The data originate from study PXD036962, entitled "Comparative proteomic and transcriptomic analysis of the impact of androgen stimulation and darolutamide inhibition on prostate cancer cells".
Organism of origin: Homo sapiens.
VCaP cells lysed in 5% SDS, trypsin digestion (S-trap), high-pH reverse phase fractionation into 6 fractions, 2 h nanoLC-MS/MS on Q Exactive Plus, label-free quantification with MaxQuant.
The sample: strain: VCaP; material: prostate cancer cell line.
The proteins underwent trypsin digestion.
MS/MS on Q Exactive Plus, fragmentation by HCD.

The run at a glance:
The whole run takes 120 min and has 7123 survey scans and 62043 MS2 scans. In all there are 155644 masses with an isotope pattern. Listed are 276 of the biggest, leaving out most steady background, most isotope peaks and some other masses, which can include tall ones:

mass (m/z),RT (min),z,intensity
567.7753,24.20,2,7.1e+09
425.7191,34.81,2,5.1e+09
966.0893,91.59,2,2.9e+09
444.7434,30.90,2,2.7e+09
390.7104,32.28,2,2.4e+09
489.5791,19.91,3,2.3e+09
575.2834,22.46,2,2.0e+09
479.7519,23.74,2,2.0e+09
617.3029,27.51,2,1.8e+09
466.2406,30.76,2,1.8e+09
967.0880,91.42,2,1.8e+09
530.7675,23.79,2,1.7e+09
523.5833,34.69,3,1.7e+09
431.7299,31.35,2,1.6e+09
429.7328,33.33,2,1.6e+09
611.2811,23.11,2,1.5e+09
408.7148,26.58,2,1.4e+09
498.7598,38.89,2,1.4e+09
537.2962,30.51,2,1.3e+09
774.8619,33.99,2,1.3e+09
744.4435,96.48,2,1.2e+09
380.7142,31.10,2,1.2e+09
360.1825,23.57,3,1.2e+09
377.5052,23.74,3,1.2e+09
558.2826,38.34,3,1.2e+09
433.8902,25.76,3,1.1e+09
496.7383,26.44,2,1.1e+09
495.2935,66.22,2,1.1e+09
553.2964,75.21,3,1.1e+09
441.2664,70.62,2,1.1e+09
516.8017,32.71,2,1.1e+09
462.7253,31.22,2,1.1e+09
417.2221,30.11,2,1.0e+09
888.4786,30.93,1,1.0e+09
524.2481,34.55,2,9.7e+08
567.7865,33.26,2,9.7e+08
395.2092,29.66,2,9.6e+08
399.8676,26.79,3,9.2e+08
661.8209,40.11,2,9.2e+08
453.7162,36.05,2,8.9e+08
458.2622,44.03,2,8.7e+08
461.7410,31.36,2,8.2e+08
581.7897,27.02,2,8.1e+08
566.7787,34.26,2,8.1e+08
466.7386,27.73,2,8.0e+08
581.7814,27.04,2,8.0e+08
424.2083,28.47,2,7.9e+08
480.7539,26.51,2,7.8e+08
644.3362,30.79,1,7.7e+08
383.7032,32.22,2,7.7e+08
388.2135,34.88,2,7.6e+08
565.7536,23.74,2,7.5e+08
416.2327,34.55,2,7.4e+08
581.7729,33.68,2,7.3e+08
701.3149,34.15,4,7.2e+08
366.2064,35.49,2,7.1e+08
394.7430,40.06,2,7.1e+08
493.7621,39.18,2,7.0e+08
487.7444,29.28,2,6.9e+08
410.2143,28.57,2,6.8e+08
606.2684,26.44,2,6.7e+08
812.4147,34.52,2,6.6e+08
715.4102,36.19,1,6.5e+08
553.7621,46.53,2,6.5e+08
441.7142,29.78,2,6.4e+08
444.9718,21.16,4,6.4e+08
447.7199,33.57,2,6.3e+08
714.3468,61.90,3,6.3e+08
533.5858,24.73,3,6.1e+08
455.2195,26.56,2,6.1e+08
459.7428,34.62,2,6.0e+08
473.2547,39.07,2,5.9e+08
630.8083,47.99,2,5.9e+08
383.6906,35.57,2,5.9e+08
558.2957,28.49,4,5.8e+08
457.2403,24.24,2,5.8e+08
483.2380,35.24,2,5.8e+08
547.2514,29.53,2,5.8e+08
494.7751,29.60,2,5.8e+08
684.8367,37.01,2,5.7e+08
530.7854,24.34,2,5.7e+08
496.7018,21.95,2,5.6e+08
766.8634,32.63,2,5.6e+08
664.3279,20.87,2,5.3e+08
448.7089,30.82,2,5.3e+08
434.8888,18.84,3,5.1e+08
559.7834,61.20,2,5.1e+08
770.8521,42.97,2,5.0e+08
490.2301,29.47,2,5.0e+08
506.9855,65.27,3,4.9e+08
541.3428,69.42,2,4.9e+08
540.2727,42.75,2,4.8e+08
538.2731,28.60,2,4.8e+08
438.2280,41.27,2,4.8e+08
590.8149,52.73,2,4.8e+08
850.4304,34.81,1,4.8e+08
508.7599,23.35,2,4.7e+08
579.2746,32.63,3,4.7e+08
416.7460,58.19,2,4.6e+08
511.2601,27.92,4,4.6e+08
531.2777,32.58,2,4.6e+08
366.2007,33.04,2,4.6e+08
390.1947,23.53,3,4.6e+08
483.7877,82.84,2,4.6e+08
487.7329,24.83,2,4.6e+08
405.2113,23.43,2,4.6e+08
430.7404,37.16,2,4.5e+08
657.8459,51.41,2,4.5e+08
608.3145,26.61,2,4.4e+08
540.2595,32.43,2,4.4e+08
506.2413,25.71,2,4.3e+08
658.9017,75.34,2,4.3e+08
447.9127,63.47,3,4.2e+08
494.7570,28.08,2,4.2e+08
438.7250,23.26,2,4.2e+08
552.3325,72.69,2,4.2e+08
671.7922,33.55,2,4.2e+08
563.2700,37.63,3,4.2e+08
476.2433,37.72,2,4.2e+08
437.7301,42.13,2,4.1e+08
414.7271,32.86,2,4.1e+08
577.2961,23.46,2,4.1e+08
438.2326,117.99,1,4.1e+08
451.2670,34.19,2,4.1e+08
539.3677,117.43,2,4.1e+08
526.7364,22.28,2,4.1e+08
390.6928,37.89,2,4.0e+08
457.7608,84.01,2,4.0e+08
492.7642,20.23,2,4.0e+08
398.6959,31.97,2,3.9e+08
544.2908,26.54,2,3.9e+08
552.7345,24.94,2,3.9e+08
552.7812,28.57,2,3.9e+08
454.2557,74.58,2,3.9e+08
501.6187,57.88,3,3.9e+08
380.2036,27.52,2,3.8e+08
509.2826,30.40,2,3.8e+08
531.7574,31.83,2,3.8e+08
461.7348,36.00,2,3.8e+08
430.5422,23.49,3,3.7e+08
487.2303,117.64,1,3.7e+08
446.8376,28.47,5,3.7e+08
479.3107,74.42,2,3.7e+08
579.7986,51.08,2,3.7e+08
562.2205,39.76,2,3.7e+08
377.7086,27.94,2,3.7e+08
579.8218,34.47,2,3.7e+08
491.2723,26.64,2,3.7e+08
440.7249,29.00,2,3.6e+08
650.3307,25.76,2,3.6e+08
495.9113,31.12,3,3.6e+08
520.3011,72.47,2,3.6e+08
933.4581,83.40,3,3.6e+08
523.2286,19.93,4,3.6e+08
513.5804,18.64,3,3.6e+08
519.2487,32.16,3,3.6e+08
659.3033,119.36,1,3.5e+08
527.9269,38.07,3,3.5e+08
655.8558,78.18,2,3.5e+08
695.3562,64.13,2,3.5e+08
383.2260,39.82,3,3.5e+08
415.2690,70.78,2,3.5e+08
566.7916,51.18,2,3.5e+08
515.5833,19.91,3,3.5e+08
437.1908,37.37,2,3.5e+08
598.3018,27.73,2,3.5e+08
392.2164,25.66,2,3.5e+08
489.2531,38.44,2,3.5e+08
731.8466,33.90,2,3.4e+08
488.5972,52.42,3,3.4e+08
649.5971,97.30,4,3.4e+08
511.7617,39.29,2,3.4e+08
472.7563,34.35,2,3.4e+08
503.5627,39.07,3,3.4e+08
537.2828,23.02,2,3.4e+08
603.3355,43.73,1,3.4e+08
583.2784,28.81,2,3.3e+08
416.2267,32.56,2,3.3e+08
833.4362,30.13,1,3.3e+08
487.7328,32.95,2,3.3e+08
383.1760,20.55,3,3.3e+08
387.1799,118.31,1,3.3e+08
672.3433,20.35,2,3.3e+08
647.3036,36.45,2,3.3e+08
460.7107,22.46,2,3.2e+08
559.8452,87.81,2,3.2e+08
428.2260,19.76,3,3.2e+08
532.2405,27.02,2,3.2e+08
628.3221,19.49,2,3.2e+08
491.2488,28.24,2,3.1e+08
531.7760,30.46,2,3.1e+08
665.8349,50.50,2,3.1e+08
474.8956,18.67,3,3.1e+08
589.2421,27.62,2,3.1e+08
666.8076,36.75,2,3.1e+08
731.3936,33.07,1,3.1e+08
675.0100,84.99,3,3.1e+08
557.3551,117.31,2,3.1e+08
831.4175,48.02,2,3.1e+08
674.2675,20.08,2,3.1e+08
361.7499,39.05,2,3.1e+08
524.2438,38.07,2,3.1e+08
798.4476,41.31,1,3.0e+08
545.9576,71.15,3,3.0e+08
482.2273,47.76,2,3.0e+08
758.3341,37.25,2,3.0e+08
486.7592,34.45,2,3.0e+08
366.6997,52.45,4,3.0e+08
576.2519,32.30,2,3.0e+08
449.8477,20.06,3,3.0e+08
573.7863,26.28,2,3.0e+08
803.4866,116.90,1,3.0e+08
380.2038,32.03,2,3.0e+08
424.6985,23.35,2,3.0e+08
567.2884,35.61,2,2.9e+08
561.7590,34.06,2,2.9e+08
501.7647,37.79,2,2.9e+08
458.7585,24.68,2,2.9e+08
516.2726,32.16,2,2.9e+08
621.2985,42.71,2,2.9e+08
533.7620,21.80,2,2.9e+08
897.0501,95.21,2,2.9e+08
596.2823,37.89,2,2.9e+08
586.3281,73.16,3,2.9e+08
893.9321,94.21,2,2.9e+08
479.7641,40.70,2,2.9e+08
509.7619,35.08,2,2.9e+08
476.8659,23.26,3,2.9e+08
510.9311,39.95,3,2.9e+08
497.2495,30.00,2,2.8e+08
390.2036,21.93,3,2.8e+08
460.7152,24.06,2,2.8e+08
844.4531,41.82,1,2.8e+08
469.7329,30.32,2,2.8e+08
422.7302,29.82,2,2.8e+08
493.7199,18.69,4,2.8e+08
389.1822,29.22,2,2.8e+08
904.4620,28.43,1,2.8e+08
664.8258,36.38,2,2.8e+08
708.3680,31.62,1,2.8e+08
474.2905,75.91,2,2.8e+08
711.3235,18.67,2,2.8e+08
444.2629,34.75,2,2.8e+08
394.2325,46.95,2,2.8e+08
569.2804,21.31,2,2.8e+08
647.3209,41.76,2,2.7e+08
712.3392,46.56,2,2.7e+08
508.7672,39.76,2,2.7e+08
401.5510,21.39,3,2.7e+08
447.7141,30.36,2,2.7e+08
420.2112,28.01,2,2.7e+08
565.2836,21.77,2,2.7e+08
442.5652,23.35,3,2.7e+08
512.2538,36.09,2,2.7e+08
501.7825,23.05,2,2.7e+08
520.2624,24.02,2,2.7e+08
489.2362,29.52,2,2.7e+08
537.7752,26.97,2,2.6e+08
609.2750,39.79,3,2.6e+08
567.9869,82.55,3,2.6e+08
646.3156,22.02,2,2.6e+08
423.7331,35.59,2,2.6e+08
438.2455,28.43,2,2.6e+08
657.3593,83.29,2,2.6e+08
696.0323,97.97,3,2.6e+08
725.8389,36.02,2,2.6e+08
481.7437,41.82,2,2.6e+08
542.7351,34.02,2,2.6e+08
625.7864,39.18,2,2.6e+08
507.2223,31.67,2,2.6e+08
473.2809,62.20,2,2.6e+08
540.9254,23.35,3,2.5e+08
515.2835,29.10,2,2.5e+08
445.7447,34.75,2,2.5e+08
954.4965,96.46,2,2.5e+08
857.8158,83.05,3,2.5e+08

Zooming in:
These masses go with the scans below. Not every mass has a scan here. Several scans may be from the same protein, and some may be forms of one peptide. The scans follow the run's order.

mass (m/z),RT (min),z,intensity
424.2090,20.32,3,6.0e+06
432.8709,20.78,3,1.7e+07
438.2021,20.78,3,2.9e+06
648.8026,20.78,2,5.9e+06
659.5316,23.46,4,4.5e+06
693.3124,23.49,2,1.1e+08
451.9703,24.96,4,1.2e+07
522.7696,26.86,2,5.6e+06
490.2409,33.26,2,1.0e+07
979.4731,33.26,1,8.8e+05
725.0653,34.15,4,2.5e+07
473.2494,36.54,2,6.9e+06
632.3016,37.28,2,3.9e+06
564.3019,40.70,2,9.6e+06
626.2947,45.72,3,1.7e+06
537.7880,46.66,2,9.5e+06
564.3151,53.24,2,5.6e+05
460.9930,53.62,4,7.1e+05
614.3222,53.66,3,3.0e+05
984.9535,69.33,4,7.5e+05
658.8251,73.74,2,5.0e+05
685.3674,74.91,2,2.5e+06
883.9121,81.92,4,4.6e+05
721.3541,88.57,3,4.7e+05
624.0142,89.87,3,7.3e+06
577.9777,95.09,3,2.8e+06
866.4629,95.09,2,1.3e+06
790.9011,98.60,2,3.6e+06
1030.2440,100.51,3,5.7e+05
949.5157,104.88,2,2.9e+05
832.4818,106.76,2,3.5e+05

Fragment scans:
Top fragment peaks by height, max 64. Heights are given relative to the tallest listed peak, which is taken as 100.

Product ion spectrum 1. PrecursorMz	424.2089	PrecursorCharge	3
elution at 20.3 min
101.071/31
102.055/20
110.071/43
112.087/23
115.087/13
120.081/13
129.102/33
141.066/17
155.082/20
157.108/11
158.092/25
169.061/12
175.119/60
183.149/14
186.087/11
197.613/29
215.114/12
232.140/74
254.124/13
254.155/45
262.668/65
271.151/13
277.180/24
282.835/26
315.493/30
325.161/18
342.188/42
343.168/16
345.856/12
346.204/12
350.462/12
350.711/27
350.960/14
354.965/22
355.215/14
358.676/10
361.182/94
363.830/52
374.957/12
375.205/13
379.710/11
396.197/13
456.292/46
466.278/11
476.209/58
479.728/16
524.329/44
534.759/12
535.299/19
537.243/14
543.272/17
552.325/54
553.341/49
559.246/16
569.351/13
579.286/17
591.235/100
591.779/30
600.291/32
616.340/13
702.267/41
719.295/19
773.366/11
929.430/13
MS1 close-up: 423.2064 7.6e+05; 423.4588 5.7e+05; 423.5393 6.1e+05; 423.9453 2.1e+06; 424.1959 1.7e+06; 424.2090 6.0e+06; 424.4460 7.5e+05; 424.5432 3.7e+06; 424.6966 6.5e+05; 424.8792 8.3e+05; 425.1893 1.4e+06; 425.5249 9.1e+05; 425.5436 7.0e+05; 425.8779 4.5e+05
Labelled peaks: [(175.119, "y1"), (232.140, "y2"), (361.182, "y3"), (476.209, "y4"), (591.235, "y5"), (719.295, "y6"), (929.430, "y8"), (543.272, "y9++"), (600.291, "y10++"), (186.087, "b2"), (342.188, "b3"), (552.325, "b5"), (157.108, "y1-H2O"), (215.114, "y2-NH3"), (343.168, "y3-H2O"), (702.267, "y6-NH3"), (534.759, "y9-NH3++"), (591.779, "y10-NH3++"), (169.061, "b2-NH3"), (325.161, "b3-NH3"), (535.299, "b5-NH3"), (158.092, "a2"), (524.329, "a5"), (271.151, "NR internal"), (101.071, "immonium Q"), (102.055, "immonium E"), (112.087, "immonium R-NH3")]
Likeliest peptide: ANRPLQDDEGR
Chance of being right: 99%

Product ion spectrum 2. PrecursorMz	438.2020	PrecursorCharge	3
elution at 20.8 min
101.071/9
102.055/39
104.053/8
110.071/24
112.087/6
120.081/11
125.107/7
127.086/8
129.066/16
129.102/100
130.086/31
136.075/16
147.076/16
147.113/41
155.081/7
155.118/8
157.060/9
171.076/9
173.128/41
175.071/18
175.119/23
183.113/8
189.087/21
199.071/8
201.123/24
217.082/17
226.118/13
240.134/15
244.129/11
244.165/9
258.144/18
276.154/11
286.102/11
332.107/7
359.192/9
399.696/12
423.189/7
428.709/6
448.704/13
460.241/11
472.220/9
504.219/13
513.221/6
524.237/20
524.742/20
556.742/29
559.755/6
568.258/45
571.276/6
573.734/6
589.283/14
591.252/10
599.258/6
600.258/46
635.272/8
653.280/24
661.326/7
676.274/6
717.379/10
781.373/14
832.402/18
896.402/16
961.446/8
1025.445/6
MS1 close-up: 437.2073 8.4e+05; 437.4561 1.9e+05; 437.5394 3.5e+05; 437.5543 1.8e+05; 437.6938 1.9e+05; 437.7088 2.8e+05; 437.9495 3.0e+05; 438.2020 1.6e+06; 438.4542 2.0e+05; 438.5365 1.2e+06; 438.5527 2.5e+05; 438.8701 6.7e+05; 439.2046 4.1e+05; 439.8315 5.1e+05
Labelled peaks: [(147.113, "y1"), (276.154, "y2"), (423.189, "y3"), (524.237, "y4"), (653.280, "y5"), (781.373, "y6"), (896.402, "y7"), (448.704, "y7++"), (1025.445, "y8"), (513.221, "y8++"), (556.742, "y9++"), (600.258, "y10++"), (201.123, "b2"), (129.102, "y1-H2O"), (130.086, "y1-NH3"), (258.144, "y2-H2O"), (359.192, "y3-CH4SO"), (460.241, "y4-CH4SO"), (589.283, "y5-CH4SO"), (635.272, "y5-H2O"), (717.379, "y6-CH4SO"), (832.402, "y7-CH4SO"), (961.446, "y8-CH4SO"), (504.219, "y8-H2O++"), (524.742, "y9-CH4SO++"), (568.258, "y10-CH4SO++"), (591.252, "y10-H2O++"), (183.113, "b2-H2O"), (173.128, "a2"), (332.107, "SED internal"), (102.055, "immonium E"), (104.053, "immonium M")]
Likeliest peptide: LSSEDKETM[+15.9949]EK
Chance of being right: 99%

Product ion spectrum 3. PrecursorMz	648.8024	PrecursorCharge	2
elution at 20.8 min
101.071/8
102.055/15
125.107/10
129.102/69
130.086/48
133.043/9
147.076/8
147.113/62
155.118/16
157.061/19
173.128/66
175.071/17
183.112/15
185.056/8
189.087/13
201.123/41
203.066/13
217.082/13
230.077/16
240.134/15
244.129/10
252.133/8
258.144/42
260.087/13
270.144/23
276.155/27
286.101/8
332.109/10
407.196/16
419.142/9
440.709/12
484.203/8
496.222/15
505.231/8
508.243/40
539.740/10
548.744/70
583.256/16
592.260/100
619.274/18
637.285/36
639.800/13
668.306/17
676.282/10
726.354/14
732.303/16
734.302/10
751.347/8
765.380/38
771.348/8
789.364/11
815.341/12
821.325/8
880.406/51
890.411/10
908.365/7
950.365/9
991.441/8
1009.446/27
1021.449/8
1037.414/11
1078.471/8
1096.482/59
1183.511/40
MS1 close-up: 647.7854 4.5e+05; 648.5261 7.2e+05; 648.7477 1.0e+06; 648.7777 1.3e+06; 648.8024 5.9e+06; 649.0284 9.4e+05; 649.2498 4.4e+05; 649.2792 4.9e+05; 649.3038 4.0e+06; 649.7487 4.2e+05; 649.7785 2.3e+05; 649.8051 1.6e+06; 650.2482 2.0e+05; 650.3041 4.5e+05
Against scan 2, this peptide measures about 15.99 Da lighter. Recurring here: that scan's b2, y1 and y2. Moved by the same mass: scan 2's y3 to 407.196, y4 to 508.243, y5 to 637.285, y6 to 765.380, y7 to 880.406.
Labelled peaks: [(147.113, "y1"), (276.155, "y2"), (407.196, "y3"), (508.243, "y4"), (637.285, "y5"), (765.380, "y6"), (880.406, "y7"), (440.709, "y7++"), (1009.446, "y8"), (505.231, "y8++"), (1096.482, "y9"), (548.744, "y9++"), (1183.511, "y10"), (592.260, "y10++"), (201.123, "b2"), (789.364, "b7"), (890.411, "b8"), (1021.449, "b9"), (129.102, "y1-H2O"), (130.086, "y1-NH3"), (258.144, "y2-H2O"), (619.274, "y5-H2O"), (991.441, "y8-H2O"), (496.222, "y8-H2O++"), (1078.471, "y9-H2O"), (539.740, "y9-H2O++"), (583.256, "y10-H2O++"), (183.112, "b2-H2O"), (270.144, "b3-H2O"), (771.348, "b7-H2O"), (173.128, "a2"), (639.800, "precursor-H2O++"), (147.076, "SS-CO internal"), (157.061, "SS-H2O internal"), (175.071, "SS internal"), (189.087, "SE-CO internal"), (217.082, "SE internal"), (244.129, "DK internal"), (332.109, "SED internal"), (419.142, "SSED internal"), (102.055, "immonium E")]
Likeliest peptide: LSSEDKETMEK
Chance of being right: 99%

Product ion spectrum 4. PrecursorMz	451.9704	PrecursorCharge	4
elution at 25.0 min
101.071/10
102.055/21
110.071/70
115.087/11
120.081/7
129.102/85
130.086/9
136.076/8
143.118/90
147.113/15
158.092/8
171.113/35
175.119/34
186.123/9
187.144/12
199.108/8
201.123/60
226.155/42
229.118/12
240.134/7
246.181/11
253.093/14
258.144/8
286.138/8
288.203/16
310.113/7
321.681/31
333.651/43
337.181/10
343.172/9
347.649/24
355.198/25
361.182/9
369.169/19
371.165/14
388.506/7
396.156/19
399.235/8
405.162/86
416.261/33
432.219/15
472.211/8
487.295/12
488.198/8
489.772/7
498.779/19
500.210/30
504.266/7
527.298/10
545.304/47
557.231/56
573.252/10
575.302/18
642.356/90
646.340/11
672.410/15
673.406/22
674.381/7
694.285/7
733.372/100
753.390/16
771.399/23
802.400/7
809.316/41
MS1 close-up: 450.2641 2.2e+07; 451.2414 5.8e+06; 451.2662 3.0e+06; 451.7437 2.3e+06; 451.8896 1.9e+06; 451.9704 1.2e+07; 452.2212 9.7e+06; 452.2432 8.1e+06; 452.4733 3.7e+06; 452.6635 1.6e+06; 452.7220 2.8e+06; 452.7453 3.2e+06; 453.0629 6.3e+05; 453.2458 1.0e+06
Labelled peaks: [(175.119, "y1"), (288.203, "y2"), (416.261, "y3"), (545.304, "y4"), (642.356, "y5"), (321.681, "y5++"), (771.399, "y6"), (498.779, "y8++"), (371.165, "b3"), (500.210, "b4"), (557.231, "b5"), (694.285, "b6"), (347.649, "b6++"), (809.316, "b7"), (405.162, "b7++"), (388.506, "b10+++"), (158.092, "y1-NH3"), (399.235, "y3-NH3"), (527.298, "y4-H2O"), (753.390, "y6-H2O"), (489.772, "y8-H2O++"), (396.156, "b7-H2O++"), (573.252, "b10-H2O++"), (343.172, "a3"), (472.211, "a4"), (226.155, "PK internal"), (240.134, "KE-H2O internal"), (253.093, "HD internal"), (258.144, "KE internal"), (310.113, "GHD internal"), (355.198, "PKE internal"), (101.071, "immonium Q"), (102.055, "immonium E"), (110.071, "immonium H")]
Likeliest peptide: [+27.9949]-RGEEGHDPKEPEQLR
Chance of being right: 85%
Other contenders: another sequence or form 15%

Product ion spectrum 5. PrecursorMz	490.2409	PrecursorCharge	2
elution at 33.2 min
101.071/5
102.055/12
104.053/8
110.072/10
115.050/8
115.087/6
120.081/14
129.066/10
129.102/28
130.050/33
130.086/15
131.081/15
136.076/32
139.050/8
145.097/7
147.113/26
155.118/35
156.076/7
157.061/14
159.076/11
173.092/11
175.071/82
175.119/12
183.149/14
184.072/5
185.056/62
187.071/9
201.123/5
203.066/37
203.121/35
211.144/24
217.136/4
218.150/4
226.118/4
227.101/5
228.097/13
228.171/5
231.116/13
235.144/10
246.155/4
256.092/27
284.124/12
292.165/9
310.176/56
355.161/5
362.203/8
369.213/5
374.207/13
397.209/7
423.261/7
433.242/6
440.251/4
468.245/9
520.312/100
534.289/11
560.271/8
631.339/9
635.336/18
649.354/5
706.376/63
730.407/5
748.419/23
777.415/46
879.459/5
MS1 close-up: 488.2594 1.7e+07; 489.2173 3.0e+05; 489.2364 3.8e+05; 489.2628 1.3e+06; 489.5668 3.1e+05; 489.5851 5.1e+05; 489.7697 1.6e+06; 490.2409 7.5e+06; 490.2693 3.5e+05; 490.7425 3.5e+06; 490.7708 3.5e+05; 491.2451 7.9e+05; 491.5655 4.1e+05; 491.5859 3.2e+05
Labelled peaks: [(147.113, "y1"), (310.176, "y2"), (423.261, "y3"), (520.312, "y4"), (649.354, "y5"), (706.376, "y6"), (777.415, "y7"), (203.066, "b2"), (129.102, "y1-H2O"), (130.086, "y1-NH3"), (292.165, "y2-H2O"), (631.339, "y5-H2O"), (185.056, "b2-H2O"), (256.092, "b3-H2O"), (175.071, "a2"), (101.071, "AG-CO internal"), (129.066, "AG internal"), (131.081, "SA-CO internal"), (159.076, "SA internal"), (183.149, "PL-CO internal"), (187.071, "GE internal"), (211.144, "PL internal"), (227.101, "EP internal"), (284.124, "GEP internal"), (355.161, "AGEP internal"), (374.207, "PLY internal"), (397.209, "GEPL internal"), (102.055, "immonium E"), (136.076, "immonium Y")]
Likeliest peptide: DSAGEPLYK
Chance of being right: 99%

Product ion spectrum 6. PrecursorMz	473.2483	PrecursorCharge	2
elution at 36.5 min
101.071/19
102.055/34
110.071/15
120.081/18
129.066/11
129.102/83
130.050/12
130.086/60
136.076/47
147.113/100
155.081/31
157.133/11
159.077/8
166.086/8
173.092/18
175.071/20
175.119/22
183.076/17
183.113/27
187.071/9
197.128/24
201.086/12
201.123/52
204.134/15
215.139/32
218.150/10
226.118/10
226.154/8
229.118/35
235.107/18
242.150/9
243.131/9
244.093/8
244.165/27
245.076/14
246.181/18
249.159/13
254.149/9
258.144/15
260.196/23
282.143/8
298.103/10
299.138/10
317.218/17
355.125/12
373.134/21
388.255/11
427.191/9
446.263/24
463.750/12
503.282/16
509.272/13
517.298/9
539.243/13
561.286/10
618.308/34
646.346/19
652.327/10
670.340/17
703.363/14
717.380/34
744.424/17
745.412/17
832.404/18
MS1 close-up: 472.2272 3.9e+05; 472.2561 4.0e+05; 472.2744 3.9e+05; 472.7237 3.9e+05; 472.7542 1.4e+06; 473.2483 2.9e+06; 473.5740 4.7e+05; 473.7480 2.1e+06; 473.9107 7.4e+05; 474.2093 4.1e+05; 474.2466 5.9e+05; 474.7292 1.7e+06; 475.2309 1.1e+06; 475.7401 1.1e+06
Labelled peaks: [(147.113, "y1"), (388.255, "y3"), (517.298, "y4"), (646.346, "y5"), (832.404, "y7"), (129.102, "y1-H2O"), (130.086, "y1-NH3"), (258.144, "y2-NH3"), (282.143, "b3-H2O"), (101.071, "immonium Q"), (102.055, "immonium E")]
Likeliest peptide: IGEEEIQK
Chance of being right: 80%
Other contenders: another sequence or form 20%

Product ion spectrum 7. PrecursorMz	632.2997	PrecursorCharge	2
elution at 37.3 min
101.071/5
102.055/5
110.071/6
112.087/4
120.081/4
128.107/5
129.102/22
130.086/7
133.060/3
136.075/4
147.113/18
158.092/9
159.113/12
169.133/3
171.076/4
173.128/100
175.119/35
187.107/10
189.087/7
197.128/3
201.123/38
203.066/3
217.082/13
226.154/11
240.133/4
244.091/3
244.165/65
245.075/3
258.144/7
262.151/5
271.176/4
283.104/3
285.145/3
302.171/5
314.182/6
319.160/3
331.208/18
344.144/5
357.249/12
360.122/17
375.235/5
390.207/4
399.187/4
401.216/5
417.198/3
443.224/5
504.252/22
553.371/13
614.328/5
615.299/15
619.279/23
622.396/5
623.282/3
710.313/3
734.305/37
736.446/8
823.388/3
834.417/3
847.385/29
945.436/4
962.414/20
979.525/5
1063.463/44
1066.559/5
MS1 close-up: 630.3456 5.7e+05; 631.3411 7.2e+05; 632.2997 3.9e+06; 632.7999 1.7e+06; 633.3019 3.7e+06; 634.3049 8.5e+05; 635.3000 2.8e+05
Labelled peaks: [(175.119, "y1"), (262.151, "y2"), (390.207, "y3"), (504.252, "y4"), (619.279, "y5"), (734.305, "y6"), (847.385, "y7"), (962.414, "y8"), (1063.463, "y9"), (201.123, "b2"), (302.171, "b3"), (417.198, "b4"), (158.092, "y1-NH3"), (399.187, "b4-H2O"), (173.128, "a2"), (623.282, "precursor-H2O++"), (189.087, "TD-CO internal"), (217.082, "TD internal"), (344.144, "DLD internal"), (101.071, "immonium Q"), (112.087, "immonium R-NH3")]
Likeliest peptide: SITDLDDNQSR
Chance of being right: 90%

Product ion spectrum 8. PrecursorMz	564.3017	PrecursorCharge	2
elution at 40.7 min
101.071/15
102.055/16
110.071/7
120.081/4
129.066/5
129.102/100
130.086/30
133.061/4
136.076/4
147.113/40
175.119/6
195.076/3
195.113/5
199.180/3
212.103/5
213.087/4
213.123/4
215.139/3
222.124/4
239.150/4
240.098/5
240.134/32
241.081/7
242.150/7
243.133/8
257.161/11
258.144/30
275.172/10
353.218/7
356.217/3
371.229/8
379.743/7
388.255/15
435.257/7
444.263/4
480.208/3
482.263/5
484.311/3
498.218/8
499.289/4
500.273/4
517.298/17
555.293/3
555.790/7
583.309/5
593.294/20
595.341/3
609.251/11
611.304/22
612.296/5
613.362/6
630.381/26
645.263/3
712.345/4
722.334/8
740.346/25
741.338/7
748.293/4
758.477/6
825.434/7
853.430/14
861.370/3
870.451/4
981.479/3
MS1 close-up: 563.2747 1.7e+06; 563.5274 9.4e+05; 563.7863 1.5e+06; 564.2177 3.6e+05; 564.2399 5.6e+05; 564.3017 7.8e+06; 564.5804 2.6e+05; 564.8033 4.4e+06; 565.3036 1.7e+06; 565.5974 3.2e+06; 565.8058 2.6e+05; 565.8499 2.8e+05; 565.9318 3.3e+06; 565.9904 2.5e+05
Labelled peaks: [(147.113, "y1"), (275.172, "y2"), (388.255, "y3"), (517.298, "y4"), (630.381, "y5"), (758.477, "y6"), (379.743, "y6++"), (435.257, "y7++"), (498.218, "b4"), (611.304, "b5"), (740.346, "b6"), (853.430, "b7"), (129.102, "y1-H2O"), (130.086, "y1-NH3"), (257.161, "y2-H2O"), (258.144, "y2-NH3"), (371.229, "y3-NH3"), (499.289, "y4-H2O"), (500.273, "y4-NH3"), (241.081, "b2-H2O"), (480.208, "b4-H2O"), (593.294, "b5-H2O"), (722.334, "b6-H2O"), (102.055, "a1"), (583.309, "a5"), (825.434, "a7"), (555.293, "precursor-H2O++"), (555.790, "precursor-NH3++"), (215.139, "LE-CO internal"), (222.124, "E[-18.0106]K-H2O internal"), (240.134, "E[-18.0106]K internal"), (242.150, "LQ internal"), (243.133, "LE internal"), (353.218, "E[-18.0106]KL internal"), (356.217, "LEL internal"), (482.263, "EE[-18.0106]KL internal"), (484.311, "KLEL internal"), (101.071, "immonium Q")]
Likeliest peptide: EEE[-18.0106]KLELQK
Chance of being right: 35%
Other contenders: EE[-18.0106]EKLELQK 25%; E[-18.0106]EEKLELQK 25%
The fragments leave the site open.

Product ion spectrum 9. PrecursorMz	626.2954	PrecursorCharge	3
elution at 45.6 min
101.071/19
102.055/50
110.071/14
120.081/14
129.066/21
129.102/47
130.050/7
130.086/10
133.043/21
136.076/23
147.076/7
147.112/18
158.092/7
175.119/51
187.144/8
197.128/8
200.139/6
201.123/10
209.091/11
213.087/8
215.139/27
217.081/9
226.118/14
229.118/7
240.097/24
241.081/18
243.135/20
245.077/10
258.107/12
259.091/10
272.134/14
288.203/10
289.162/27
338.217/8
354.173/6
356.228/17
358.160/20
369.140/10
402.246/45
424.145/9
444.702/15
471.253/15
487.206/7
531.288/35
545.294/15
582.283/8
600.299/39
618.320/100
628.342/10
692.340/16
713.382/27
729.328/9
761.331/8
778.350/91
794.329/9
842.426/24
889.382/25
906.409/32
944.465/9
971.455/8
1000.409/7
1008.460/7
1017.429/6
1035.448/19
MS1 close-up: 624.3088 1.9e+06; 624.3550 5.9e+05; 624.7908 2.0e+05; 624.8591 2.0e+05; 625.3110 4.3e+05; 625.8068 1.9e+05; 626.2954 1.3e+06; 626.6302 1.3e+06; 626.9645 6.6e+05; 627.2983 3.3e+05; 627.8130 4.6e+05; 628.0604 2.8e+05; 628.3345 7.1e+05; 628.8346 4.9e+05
Labelled peaks: [(175.119, "y1"), (289.162, "y2"), (402.246, "y3"), (531.288, "y4"), (618.320, "y5"), (778.350, "y6"), (906.409, "y7"), (1035.448, "y8"), (761.331, "y12++"), (356.228, "b3"), (471.253, "b4"), (600.299, "b5"), (713.382, "b6"), (842.426, "b7"), (158.092, "y1-NH3"), (272.134, "y2-NH3"), (889.382, "y7-NH3"), (444.702, "y7-H2O++"), (226.118, "b2-NH3"), (338.217, "b3-H2O"), (582.283, "b5-H2O"), (201.123, "ID-CO internal"), (215.139, "EL-CO internal"), (217.081, "SE internal"), (229.118, "ID internal"), (240.097, "EQ-H2O internal"), (241.081, "EE-H2O internal"), (243.135, "EL internal"), (245.077, "DE internal"), (258.107, "EQ internal"), (259.091, "EE internal"), (358.160, "IDE internal"), (487.206, "DELE internal"), (101.071, "immonium Q"), (102.055, "immonium E"), (133.043, "immonium C(cam)")]
Likeliest peptide: NKIDELEEQC[+57.0215]SEINR
Chance of being right: 99%

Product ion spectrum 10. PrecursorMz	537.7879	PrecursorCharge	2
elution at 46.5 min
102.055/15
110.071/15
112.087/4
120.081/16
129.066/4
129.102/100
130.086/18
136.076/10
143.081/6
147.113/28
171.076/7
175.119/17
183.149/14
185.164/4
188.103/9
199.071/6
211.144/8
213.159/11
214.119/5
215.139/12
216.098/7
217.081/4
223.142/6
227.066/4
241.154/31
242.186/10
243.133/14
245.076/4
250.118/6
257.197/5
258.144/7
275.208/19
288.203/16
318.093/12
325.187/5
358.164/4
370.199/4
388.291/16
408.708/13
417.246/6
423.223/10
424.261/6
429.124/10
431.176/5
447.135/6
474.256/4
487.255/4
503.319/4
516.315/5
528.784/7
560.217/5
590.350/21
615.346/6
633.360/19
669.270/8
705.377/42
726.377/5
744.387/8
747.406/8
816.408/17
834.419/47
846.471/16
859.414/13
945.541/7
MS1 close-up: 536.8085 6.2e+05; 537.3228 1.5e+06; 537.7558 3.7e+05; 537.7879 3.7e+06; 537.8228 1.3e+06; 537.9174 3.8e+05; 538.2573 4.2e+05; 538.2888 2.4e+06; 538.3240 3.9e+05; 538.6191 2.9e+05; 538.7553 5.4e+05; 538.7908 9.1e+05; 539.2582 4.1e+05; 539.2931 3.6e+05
Labelled peaks: [(147.113, "y1"), (275.208, "y2"), (388.291, "y3"), (503.319, "y4"), (590.350, "y5"), (705.377, "y6"), (834.419, "y7"), (474.256, "y8++"), (241.154, "b2"), (370.199, "b3"), (129.102, "y1-H2O"), (130.086, "y1-NH3"), (257.197, "y2-H2O"), (816.408, "y7-H2O"), (408.708, "y7-H2O++"), (223.142, "b2-H2O"), (669.270, "b6-H2O"), (213.159, "a2"), (528.784, "precursor-H2O++"), (318.093, "DSD internal"), (431.176, "DSDL internal"), (447.135, "EDSD internal"), (102.055, "immonium E")]
Likeliest peptide: [+27.9949]-VLEDSDLKK
Chance of being right: 85%
Other contenders: another sequence or form 15%

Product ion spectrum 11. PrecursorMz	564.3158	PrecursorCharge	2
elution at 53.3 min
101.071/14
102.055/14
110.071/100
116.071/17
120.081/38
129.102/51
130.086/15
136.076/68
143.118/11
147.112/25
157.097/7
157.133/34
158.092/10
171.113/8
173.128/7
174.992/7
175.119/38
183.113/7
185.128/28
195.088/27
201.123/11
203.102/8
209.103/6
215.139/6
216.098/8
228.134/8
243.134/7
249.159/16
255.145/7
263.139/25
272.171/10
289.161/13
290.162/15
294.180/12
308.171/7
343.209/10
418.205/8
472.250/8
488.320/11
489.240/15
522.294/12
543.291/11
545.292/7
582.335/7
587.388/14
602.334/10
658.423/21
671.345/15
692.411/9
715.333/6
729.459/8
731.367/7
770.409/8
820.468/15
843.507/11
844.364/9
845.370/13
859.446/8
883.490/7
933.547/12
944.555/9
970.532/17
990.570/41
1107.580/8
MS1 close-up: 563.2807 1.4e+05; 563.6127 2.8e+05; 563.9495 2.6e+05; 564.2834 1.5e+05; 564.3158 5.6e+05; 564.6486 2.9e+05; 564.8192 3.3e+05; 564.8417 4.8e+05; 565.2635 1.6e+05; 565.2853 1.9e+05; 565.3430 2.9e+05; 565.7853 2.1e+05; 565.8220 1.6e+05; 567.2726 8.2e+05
Labelled peaks: [(175.119, "y1"), (692.411, "y6"), (820.468, "y7"), (933.547, "y8"), (990.570, "y9"), (195.088, "b2"), (308.171, "b3"), (158.092, "y1-NH3"), (290.162, "b3-H2O"), (101.071, "immonium Q"), (110.071, "immonium H"), (120.081, "immonium F")]
Likeliest peptide: HGLQTVGIFR
Chance of being right: 90%
Probable second peptide in the scan: LATNAAVTVLR, charge 2, m/z 564.84; its peaks: b2 185.128, y4 488.320, y5 587.388, y6 658.423, y7 729.459, y8 843.507, y9 944.555

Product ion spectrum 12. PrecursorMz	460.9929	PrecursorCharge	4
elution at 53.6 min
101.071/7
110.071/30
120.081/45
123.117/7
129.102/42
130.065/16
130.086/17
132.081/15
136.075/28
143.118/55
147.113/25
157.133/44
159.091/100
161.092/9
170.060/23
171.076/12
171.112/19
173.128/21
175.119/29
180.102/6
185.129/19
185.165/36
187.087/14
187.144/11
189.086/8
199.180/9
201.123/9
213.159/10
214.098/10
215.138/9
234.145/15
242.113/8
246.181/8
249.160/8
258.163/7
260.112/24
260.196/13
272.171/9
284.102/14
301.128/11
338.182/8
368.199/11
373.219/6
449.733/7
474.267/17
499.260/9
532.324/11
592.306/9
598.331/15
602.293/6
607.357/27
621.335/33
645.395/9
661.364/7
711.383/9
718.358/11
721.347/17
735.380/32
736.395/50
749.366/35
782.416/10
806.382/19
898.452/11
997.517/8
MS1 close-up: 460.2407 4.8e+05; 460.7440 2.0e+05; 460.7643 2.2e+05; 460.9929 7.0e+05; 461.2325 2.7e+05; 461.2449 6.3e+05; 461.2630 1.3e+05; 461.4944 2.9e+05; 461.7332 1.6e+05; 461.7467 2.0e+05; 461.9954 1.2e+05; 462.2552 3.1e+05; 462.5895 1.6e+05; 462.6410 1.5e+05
Labelled peaks: [(147.113, "y1"), (234.145, "y2"), (598.331, "y5"), (735.380, "y6"), (368.199, "y6++"), (898.452, "y7"), (449.733, "y7++"), (997.517, "y8"), (499.260, "y8++"), (592.306, "y9++"), (213.159, "b2"), (129.102, "y1-H2O"), (130.086, "y1-NH3"), (718.358, "y6-NH3"), (806.382, "y13-NH3++"), (185.165, "a2"), (101.071, "immonium Q"), (110.071, "immonium H"), (136.075, "immonium Y"), (159.091, "immonium W")]
Likeliest peptide: VITSAWWVYHHQVSK
Chance of being right: 99%

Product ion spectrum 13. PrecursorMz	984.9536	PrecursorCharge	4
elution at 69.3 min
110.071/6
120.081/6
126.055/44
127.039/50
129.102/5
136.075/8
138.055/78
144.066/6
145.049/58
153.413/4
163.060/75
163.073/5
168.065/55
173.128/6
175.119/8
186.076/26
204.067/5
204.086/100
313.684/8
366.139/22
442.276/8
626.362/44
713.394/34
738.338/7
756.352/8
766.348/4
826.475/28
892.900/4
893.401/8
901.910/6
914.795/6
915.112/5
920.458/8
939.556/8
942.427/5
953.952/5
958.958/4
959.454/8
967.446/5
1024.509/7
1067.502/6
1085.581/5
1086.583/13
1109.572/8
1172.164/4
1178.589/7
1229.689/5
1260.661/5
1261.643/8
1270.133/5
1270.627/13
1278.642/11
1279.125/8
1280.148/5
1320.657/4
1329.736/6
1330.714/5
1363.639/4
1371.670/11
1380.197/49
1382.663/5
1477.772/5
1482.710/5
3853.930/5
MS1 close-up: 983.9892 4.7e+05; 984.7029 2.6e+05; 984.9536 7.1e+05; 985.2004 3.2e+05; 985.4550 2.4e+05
Labelled peaks: [(175.119, "y1"), (442.276, "y4"), (626.362, "y6"), (313.684, "y6++"), (713.394, "y7"), (826.475, "y8"), (939.556, "y9"), (1329.736, "y13"), (138.055, "oxonium HexNAc fragment"), (144.066, "oxonium HexNAc fragment"), (168.065, "oxonium HexNAc-2H2O"), (186.076, "oxonium HexNAc-H2O"), (204.086, "oxonium HexNAc"), (366.139, "oxonium HexHexNAc"), (920.458, "Y1+++"), (1278.642, "Y0++"), (1380.197, "Y1++"), (110.071, "immonium H"), (120.081, "immonium F")]
Likeliest peptide: SN[+1378.4757]HTIWFGHFTTSTILSPSPGIR with an M+2 precursor
Chance of being right: 90%

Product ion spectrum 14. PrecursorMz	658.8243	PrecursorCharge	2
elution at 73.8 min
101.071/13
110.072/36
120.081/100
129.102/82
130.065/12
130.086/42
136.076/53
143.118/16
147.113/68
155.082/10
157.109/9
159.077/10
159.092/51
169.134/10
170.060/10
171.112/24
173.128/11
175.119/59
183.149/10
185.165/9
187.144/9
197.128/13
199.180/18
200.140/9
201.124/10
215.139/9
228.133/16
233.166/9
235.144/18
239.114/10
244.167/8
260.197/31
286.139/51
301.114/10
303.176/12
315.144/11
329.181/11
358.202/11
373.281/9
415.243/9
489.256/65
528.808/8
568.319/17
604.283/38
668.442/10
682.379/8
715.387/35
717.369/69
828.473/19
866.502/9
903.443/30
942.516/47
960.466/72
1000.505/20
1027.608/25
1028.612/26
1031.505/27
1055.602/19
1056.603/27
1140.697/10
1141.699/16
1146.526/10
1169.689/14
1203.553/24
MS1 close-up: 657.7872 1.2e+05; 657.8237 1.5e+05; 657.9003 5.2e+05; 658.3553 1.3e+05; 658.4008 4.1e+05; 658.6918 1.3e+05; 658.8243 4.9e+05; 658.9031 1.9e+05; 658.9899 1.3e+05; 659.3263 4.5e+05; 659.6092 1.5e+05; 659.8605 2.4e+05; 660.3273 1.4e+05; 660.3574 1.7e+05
Labelled peaks: [(175.119, "y1"), (303.176, "y2"), (489.256, "y3"), (604.283, "y4"), (717.369, "y5"), (903.443, "y6"), (960.466, "y7"), (1031.505, "y8"), (1146.526, "y9"), (1203.553, "y10"), (171.112, "b2"), (286.139, "b3"), (157.109, "y1-H2O"), (143.118, "a2"), (301.114, "GDAG internal"), (315.144, "AGW internal"), (101.071, "immonium Q"), (159.092, "immonium W")]
Likeliest peptide: LGDAGWLDWQR
Chance of being right: 99%

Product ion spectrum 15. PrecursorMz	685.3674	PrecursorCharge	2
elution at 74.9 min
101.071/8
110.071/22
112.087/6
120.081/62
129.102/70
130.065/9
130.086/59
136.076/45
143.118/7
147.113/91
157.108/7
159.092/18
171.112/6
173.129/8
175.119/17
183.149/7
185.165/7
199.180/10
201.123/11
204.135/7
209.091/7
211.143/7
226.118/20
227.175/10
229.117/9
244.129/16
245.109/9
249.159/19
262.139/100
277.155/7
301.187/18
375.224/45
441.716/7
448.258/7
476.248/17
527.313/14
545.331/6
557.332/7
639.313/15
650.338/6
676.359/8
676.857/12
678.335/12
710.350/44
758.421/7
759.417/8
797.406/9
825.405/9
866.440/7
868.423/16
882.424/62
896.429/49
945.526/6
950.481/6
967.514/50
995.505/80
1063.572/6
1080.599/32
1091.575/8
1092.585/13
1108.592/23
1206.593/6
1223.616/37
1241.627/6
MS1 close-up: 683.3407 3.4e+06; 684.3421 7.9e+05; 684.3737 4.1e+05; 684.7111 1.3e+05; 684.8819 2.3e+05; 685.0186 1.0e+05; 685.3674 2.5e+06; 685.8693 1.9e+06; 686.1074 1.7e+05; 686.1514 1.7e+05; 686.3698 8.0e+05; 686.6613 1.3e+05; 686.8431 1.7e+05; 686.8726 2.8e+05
Labelled peaks: [(147.113, "y1"), (262.139, "y2"), (375.224, "y3"), (545.331, "y5"), (678.335, "b5"), (825.405, "b6"), (882.424, "b7"), (441.716, "b7++"), (995.505, "b8"), (1108.592, "b9"), (1223.616, "b10"), (129.102, "y1-H2O"), (130.086, "y1-NH3"), (244.129, "y2-H2O"), (527.313, "y5-H2O"), (1091.575, "b9-NH3"), (1206.593, "b10-NH3"), (650.338, "a5"), (797.406, "a6"), (967.514, "a8"), (1080.599, "a9"), (676.359, "precursor-H2O++"), (676.857, "precursor-NH3++"), (143.118, "GI-CO internal"), (171.112, "GI internal"), (199.180, "IL-CO internal"), (201.123, "LD-CO internal"), (227.175, "IL internal"), (229.117, "LD internal"), (112.087, "immonium R-NH3"), (120.081, "immonium F"), (136.076, "immonium Y")]
Likeliest peptide: RPYNFFGILDK
Chance of being right: 99%

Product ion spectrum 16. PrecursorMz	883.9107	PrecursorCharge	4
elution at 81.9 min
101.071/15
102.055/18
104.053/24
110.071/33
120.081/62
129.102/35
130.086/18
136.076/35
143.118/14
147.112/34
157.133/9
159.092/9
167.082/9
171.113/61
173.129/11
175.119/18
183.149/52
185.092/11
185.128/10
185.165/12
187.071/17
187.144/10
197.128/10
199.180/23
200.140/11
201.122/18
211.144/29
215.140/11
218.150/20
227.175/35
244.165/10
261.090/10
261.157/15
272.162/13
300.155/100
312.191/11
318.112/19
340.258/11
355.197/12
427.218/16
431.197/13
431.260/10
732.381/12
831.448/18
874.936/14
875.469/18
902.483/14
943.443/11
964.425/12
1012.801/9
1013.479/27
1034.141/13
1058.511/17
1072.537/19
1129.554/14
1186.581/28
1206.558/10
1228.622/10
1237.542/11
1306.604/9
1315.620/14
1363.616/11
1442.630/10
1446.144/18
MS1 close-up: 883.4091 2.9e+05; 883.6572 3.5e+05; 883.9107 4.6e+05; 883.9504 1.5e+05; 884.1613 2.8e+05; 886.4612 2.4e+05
Labelled peaks: [(147.112, "y1"), (218.150, "y2"), (431.260, "y4"), (732.381, "y7"), (902.483, "y9"), (1186.581, "y11"), (171.113, "b2"), (300.155, "b3"), (431.197, "b4"), (129.102, "y1-H2O"), (130.086, "y1-NH3"), (200.140, "y2-H2O"), (201.122, "y2-NH3"), (1442.630, "b27-H2O++"), (143.118, "a2"), (272.162, "a3"), (312.191, "PLT internal"), (318.112, "GEM internal"), (427.218, "PLTD internal"), (102.055, "immonium E"), (104.053, "immonium M"), (110.071, "immonium H"), (120.081, "immonium F")]
Likeliest peptide: IGEMPLTDSILCDGLTDAFHNCHM[+15.9949]GITAENVAK
Chance of being right: 90%

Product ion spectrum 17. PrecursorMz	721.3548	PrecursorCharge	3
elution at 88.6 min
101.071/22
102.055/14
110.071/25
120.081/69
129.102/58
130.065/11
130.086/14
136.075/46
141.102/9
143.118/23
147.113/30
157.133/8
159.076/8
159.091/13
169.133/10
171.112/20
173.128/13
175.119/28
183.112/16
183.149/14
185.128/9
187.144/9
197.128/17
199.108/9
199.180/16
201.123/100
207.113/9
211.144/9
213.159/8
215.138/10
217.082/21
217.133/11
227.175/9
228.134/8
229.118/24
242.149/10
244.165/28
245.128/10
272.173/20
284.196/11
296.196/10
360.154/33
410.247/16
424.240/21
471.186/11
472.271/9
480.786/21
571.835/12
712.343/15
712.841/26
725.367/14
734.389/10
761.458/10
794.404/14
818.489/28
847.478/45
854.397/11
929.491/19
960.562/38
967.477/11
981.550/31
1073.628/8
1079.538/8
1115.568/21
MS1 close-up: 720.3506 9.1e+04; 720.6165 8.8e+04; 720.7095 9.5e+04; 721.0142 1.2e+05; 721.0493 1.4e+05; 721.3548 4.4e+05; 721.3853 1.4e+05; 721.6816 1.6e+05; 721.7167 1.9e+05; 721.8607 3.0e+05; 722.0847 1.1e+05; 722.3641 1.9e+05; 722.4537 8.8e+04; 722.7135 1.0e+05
Labelled peaks: [(147.113, "y1"), (929.491, "y8"), (1115.568, "y9"), (794.404, "y13++"), (229.118, "b2"), (129.102, "y1-H2O"), (130.086, "y1-NH3"), (201.123, "a2"), (360.154, "PFD internal"), (102.055, "immonium E"), (110.071, "immonium H"), (120.081, "immonium F"), (159.091, "immonium W")]
Likeliest peptide: DLSEEPFDIWGTWHSTLK with an M+1 precursor
Chance of being right: 70%
Other contenders: another sequence or form 30%

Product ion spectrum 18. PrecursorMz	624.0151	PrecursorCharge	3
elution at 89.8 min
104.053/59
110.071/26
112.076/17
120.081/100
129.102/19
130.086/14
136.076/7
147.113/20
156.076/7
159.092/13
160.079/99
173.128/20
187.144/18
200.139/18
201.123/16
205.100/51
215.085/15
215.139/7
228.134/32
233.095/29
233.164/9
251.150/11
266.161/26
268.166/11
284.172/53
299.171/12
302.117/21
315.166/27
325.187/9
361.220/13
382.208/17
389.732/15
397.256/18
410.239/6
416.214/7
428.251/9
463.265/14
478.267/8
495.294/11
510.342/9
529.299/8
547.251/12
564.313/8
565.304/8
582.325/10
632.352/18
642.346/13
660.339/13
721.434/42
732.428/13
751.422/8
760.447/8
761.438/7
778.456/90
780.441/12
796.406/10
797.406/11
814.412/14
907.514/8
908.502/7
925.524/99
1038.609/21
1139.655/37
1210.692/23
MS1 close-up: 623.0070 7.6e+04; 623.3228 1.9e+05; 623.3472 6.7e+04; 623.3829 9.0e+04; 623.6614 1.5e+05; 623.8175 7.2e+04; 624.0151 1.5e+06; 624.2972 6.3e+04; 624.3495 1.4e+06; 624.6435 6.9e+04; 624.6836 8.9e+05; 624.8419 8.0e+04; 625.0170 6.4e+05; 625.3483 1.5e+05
Labelled peaks: [(147.113, "y1"), (284.172, "y2"), (397.256, "y3"), (510.342, "y4"), (721.434, "y6"), (361.220, "y6++"), (778.456, "y7"), (389.732, "y7++"), (925.524, "y8"), (463.265, "y8++"), (1038.609, "y9"), (1139.655, "y10"), (1210.692, "y11"), (233.095, "b2"), (547.251, "b5"), (660.339, "b6"), (129.102, "y1-H2O"), (130.086, "y1-NH3"), (266.161, "y2-H2O"), (908.502, "y8-NH3"), (215.085, "b2-H2O"), (302.117, "b3-H2O"), (814.412, "b8-H2O"), (205.100, "a2"), (173.128, "SL-CO internal"), (187.144, "TI-CO internal"), (200.139, "LN-CO internal"), (201.123, "SL internal"), (215.139, "TI internal"), (228.134, "LN internal"), (251.150, "LH internal"), (299.171, "NLA internal"), (315.166, "SLN internal"), (325.187, "PNL internal"), (382.208, "GPNL internal"), (416.214, "TSLN internal"), (428.251, "SLNL internal"), (104.053, "immonium M"), (110.071, "immonium H"), (120.081, "immonium F")]
Likeliest peptide: MTSLNLATIFGPNLLHK
Chance of being right: 99%

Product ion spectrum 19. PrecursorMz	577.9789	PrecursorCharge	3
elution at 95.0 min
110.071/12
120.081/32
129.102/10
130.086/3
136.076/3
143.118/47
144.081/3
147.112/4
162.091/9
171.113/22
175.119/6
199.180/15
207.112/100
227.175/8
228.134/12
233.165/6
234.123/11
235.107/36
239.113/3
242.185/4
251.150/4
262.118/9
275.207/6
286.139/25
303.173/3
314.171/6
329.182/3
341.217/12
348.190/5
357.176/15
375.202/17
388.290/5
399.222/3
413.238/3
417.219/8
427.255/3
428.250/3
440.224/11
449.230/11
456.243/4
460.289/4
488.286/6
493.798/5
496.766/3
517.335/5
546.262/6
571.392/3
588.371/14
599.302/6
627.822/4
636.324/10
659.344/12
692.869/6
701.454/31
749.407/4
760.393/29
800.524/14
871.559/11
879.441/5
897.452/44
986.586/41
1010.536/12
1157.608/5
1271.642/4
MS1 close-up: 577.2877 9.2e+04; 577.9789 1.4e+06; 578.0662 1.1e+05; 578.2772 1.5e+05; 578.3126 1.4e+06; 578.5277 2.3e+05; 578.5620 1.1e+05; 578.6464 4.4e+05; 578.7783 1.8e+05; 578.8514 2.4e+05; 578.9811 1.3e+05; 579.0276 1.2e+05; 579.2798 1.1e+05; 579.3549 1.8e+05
Labelled peaks: [(175.119, "y1"), (303.173, "y2"), (417.219, "y3"), (546.262, "y4"), (659.344, "y5"), (760.393, "y6"), (897.452, "y7"), (449.230, "y7++"), (1010.536, "y8"), (1157.608, "y9"), (1271.642, "y10"), (636.324, "y10++"), (692.869, "y11++"), (749.407, "y12++"), (235.107, "b2"), (348.190, "b3"), (879.441, "y7-H2O"), (440.224, "y7-H2O++"), (496.766, "y8-H2O++"), (627.822, "y10-NH3++"), (207.112, "a2"), (199.180, "LI-CO internal"), (227.175, "LI internal"), (228.134, "IN internal"), (234.123, "NF-CO internal"), (239.113, "HT internal"), (251.150, "IH internal"), (262.118, "NF internal"), (341.217, "LIN internal"), (357.176, "LEN internal"), (375.202, "INF internal"), (488.286, "FLIN internal"), (110.071, "immonium H"), (120.081, "immonium F")]
Likeliest peptide: SFLINFIHTLENQR
Chance of being right: 99%

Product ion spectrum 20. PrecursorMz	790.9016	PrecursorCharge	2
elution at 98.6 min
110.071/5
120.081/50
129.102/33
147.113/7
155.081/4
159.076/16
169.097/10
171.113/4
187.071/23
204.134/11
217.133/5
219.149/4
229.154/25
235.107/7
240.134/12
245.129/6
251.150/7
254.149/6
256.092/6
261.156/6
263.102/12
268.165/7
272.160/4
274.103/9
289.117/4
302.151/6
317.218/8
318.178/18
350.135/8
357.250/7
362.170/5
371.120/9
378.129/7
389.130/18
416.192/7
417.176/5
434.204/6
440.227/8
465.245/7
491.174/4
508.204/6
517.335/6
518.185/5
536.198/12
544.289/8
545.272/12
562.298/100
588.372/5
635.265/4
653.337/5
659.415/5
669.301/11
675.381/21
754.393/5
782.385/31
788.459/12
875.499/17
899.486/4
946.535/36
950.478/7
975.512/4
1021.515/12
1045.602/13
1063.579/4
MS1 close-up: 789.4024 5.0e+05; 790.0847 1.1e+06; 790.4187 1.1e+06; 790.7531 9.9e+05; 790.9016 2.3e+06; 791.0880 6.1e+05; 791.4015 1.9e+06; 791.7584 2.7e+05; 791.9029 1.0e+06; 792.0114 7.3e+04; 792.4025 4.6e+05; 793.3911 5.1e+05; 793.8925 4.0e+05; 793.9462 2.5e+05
Labelled peaks: [(147.113, "y1"), (261.156, "y2"), (318.178, "y3"), (465.245, "y4"), (562.298, "y5"), (675.381, "y6"), (788.459, "y7"), (875.499, "y8"), (946.535, "y9"), (1045.602, "y10"), (187.071, "b2"), (274.103, "b3"), (389.130, "b4"), (536.198, "b5"), (635.265, "b6"), (129.102, "y1-H2O"), (545.272, "y5-NH3"), (256.092, "b3-H2O"), (371.120, "b4-H2O"), (518.185, "b5-H2O"), (159.076, "a2"), (508.204, "a5"), (782.385, "precursor-NH3++"), (171.113, "VA internal"), (217.133, "PF-CO internal"), (235.107, "DF-CO internal"), (245.129, "PF internal"), (254.149, "ASL-H2O internal"), (263.102, "DF internal"), (272.160, "ASL internal"), (302.151, "PFG internal"), (350.135, "SDF internal"), (362.170, "DFV internal"), (416.192, "PFGN internal"), (120.081, "immonium F")]
Likeliest peptide: DASDFVASLLPFGNK
Chance of being right: 99%

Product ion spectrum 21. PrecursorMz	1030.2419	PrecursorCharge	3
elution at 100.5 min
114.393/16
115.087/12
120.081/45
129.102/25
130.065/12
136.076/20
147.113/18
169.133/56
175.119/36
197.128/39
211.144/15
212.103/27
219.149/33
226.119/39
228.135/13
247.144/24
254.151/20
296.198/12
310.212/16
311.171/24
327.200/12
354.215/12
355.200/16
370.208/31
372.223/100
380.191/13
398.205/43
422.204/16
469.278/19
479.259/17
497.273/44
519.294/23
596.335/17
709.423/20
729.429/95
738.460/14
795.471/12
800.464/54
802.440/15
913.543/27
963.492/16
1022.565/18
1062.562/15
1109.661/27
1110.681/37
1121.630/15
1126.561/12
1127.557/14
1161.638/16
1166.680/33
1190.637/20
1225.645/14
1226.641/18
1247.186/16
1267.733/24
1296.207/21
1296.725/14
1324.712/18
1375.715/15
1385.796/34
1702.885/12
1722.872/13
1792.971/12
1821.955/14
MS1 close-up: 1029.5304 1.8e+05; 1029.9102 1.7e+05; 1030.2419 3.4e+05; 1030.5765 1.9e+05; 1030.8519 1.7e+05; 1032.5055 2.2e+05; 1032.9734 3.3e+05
Labelled peaks: [(147.113, "y1"), (372.223, "y3"), (519.294, "y4"), (729.429, "y6"), (800.464, "y7"), (913.543, "y8"), (1109.661, "y10"), (1166.680, "y11"), (1267.733, "y12"), (1190.637, "y21++"), (1247.186, "y22++"), (1296.725, "y23++"), (398.205, "b5"), (497.273, "b6"), (596.335, "b7"), (709.423, "b8"), (1722.872, "b16"), (1821.955, "b17"), (129.102, "y1-H2O"), (354.215, "y3-H2O"), (355.200, "y3-NH3"), (380.191, "b5-H2O"), (479.259, "b6-H2O"), (1161.638, "b12-H2O"), (370.208, "a5"), (469.278, "a6"), (169.133, "PV-CO internal"), (197.128, "PV internal"), (211.144, "PL internal"), (212.103, "GGP internal"), (226.119, "PQ internal"), (254.151, "GPV internal"), (296.198, "PVV internal"), (310.212, "PVI internal"), (311.171, "GGPV internal"), (120.081, "immonium F")]
Likeliest peptide: SGGPVVVLVQ[+0.9840]LEREEEVTGPVIAPLFPQK
Chance of being right: 90%

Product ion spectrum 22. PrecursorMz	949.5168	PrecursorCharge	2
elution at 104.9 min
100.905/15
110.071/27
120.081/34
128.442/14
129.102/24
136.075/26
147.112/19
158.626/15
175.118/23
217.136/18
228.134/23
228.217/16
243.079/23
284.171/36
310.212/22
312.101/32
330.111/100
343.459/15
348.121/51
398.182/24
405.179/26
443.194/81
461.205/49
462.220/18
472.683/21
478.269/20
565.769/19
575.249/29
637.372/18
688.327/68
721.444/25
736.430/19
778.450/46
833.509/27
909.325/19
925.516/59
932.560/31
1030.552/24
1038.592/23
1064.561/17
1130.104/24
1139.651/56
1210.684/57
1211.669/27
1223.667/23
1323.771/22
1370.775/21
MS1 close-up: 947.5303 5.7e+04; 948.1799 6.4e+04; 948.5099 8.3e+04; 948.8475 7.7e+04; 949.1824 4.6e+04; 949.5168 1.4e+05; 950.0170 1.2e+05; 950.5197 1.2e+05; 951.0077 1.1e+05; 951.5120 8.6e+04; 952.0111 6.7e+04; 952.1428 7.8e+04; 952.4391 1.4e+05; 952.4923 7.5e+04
Against scan 18, this peptide measures about 28.00 Da heavier. The peaks in common include that scan's y1, y2, y6, y7, y8, y9, y10 and y11. Moved by the same mass: scan 18's b5 to 575.249, b6 to 688.327.
Labelled peaks: [(147.112, "y1"), (284.171, "y2"), (721.444, "y6"), (778.450, "y7"), (925.516, "y8"), (1038.592, "y9"), (1139.651, "y10"), (1210.684, "y11"), (1323.771, "y12"), (348.121, "b3"), (461.205, "b4"), (575.249, "b5"), (688.327, "b6"), (129.102, "y1-H2O"), (243.079, "b2-H2O"), (330.111, "b3-H2O"), (443.194, "b4-H2O"), (228.134, "LN internal"), (110.071, "immonium H"), (120.081, "immonium F")]
Likeliest peptide: [+27.9949]-MTSLNLATIFGPNLLHK
Chance of being right: 90%

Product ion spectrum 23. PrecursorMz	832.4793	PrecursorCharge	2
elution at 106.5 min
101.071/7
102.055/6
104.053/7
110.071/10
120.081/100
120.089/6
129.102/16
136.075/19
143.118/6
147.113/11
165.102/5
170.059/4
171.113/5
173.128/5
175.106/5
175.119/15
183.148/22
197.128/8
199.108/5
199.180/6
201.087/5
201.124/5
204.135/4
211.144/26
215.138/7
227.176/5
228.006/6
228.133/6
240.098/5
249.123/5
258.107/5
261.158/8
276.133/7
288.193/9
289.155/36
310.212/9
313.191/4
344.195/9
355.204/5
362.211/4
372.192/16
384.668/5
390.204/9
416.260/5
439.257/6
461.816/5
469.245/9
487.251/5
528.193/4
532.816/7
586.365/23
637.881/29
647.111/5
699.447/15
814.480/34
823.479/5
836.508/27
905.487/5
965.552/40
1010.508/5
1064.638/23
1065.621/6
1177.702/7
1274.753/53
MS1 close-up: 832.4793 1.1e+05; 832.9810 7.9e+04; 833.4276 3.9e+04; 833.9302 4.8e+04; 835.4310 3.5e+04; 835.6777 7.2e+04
Labelled peaks: [(175.119, "y1"), (416.260, "y3"), (586.365, "y5"), (699.447, "y6"), (836.508, "y7"), (965.552, "y8"), (1064.638, "y9"), (532.816, "y9++"), (1177.702, "y10"), (1274.753, "y11"), (637.881, "y11++"), (289.155, "b2"), (390.204, "b3"), (487.251, "b4"), (372.192, "b3-H2O"), (469.245, "b4-H2O"), (261.158, "a2"), (362.211, "a3"), (823.479, "precursor-H2O++"), (143.118, "LG-CO internal"), (171.113, "LG internal"), (183.148, "PI-CO internal"), (199.108, "TP internal"), (211.144, "PI internal"), (249.123, "FT internal"), (310.212, "PIV internal"), (439.257, "PIVE internal"), (101.071, "immonium Q"), (102.055, "immonium E"), (110.071, "immonium H"), (120.081, "immonium F")]
Likeliest peptide: [+27.9949]-IFTPIVEHLGLQIR
Chance of being right: 85%
Other contenders: another sequence or form 15%

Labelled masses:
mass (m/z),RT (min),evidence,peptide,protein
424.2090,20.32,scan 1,ANRPLQDDEGR,SNRNP200
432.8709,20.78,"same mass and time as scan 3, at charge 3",LSSEDKETMEK,HSPA5
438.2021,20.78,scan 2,LSSEDKETM[+15.9949]EK,HSPA5
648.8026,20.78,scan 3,LSSEDKETMEK,HSPA5
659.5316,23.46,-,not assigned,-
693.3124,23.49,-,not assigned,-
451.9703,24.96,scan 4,[+27.9949]-RGEEGHDPKEPEQLR,HNRNPA3
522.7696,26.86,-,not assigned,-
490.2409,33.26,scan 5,DSAGEPLYK,PLXNB2
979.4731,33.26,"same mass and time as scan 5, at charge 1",DSAGEPLYK,PLXNB2
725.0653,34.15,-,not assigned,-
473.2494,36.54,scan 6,IGEEEIQK (uncertain),-
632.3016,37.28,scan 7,SITDLDDNQSR,ARHGAP6
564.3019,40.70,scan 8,EEE[-18.0106]KLELQK (site uncertain),SNRNP200
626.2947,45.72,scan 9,NKIDELEEQC[+57.0215]SEINR,HOMER2 (or a close relative)
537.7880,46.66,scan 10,[+27.9949]-VLEDSDLKK,HSPA5
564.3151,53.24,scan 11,HGLQTVGIFR,ARHGAP6
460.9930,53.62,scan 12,VITSAWWVYHHQVSK,NEMF
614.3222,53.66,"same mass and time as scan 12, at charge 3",VITSAWWVYHHQVSK,NEMF
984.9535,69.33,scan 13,SN[+1378.4757]HTIWFGHFTTSTILSPSPGIR with an M+2 precursor,TMEM62
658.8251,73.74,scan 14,LGDAGWLDWQR,ARHGAP6
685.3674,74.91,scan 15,RPYNFFGILDK,TMEM62
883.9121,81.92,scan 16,IGEMPLTDSILCDGLTDAFHNCHM[+15.9949]GITAENVAK,ACAT2
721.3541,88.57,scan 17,DLSEEPFDIWGTWHSTLK with an M+1 precursor (uncertain),"ARHGAP6, if the peptide is right"
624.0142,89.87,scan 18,MTSLNLATIFGPNLLHK,ARHGAP6
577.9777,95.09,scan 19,SFLINFIHTLENQR,PLXNB2
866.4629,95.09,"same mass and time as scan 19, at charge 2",SFLINFIHTLENQR,PLXNB2
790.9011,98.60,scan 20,DASDFVASLLPFGNK,ARHGAP6
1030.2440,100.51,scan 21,SGGPVVVLVQ[+0.9840]LEREEEVTGPVIAPLFPQK,SNRNP200
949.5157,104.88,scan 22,[+27.9949]-MTSLNLATIFGPNLLHK,ARHGAP6
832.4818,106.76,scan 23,[+27.9949]-IFTPIVEHLGLQIR,PNO1

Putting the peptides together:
- Scans 1, 8 and 21: 3 peptides of U5 small nuclear ribonucleoprotein 200 kDa helicase (SNRNP200, O75643). These scans cover residues 1031-1039, 1691-1701 and 2031-2059 of its 2136 residues.
- Scans 2, 3 and 10: 2 peptides of Endoplasmic reticulum chaperone BiP (HSPA5, P11021). These scans cover residues 345-353 and 586-596 of its 654 residues.
- Scans 5 and 19: 2 peptides of Plexin-B2 (PLXNB2, O15031). These scans cover residues 1327-1340 and 1415-1423 of its 1838 residues.
- Scans 7, 11, 14, 18, 20 and 22: 5 peptides of Rho GTPase-activating protein 6 (ARHGAP6, O43182). These scans cover residues 307-321, 366-376, 424-433, 549-565 and 942-952 of its 974 residues. Scan 17 may belong here too.
- Scans 13 and 15: 2 peptides of Transmembrane protein 62 (TMEM62, Q0P6H9). These scans cover residues 196-206 and 222-244 of its 643 residues.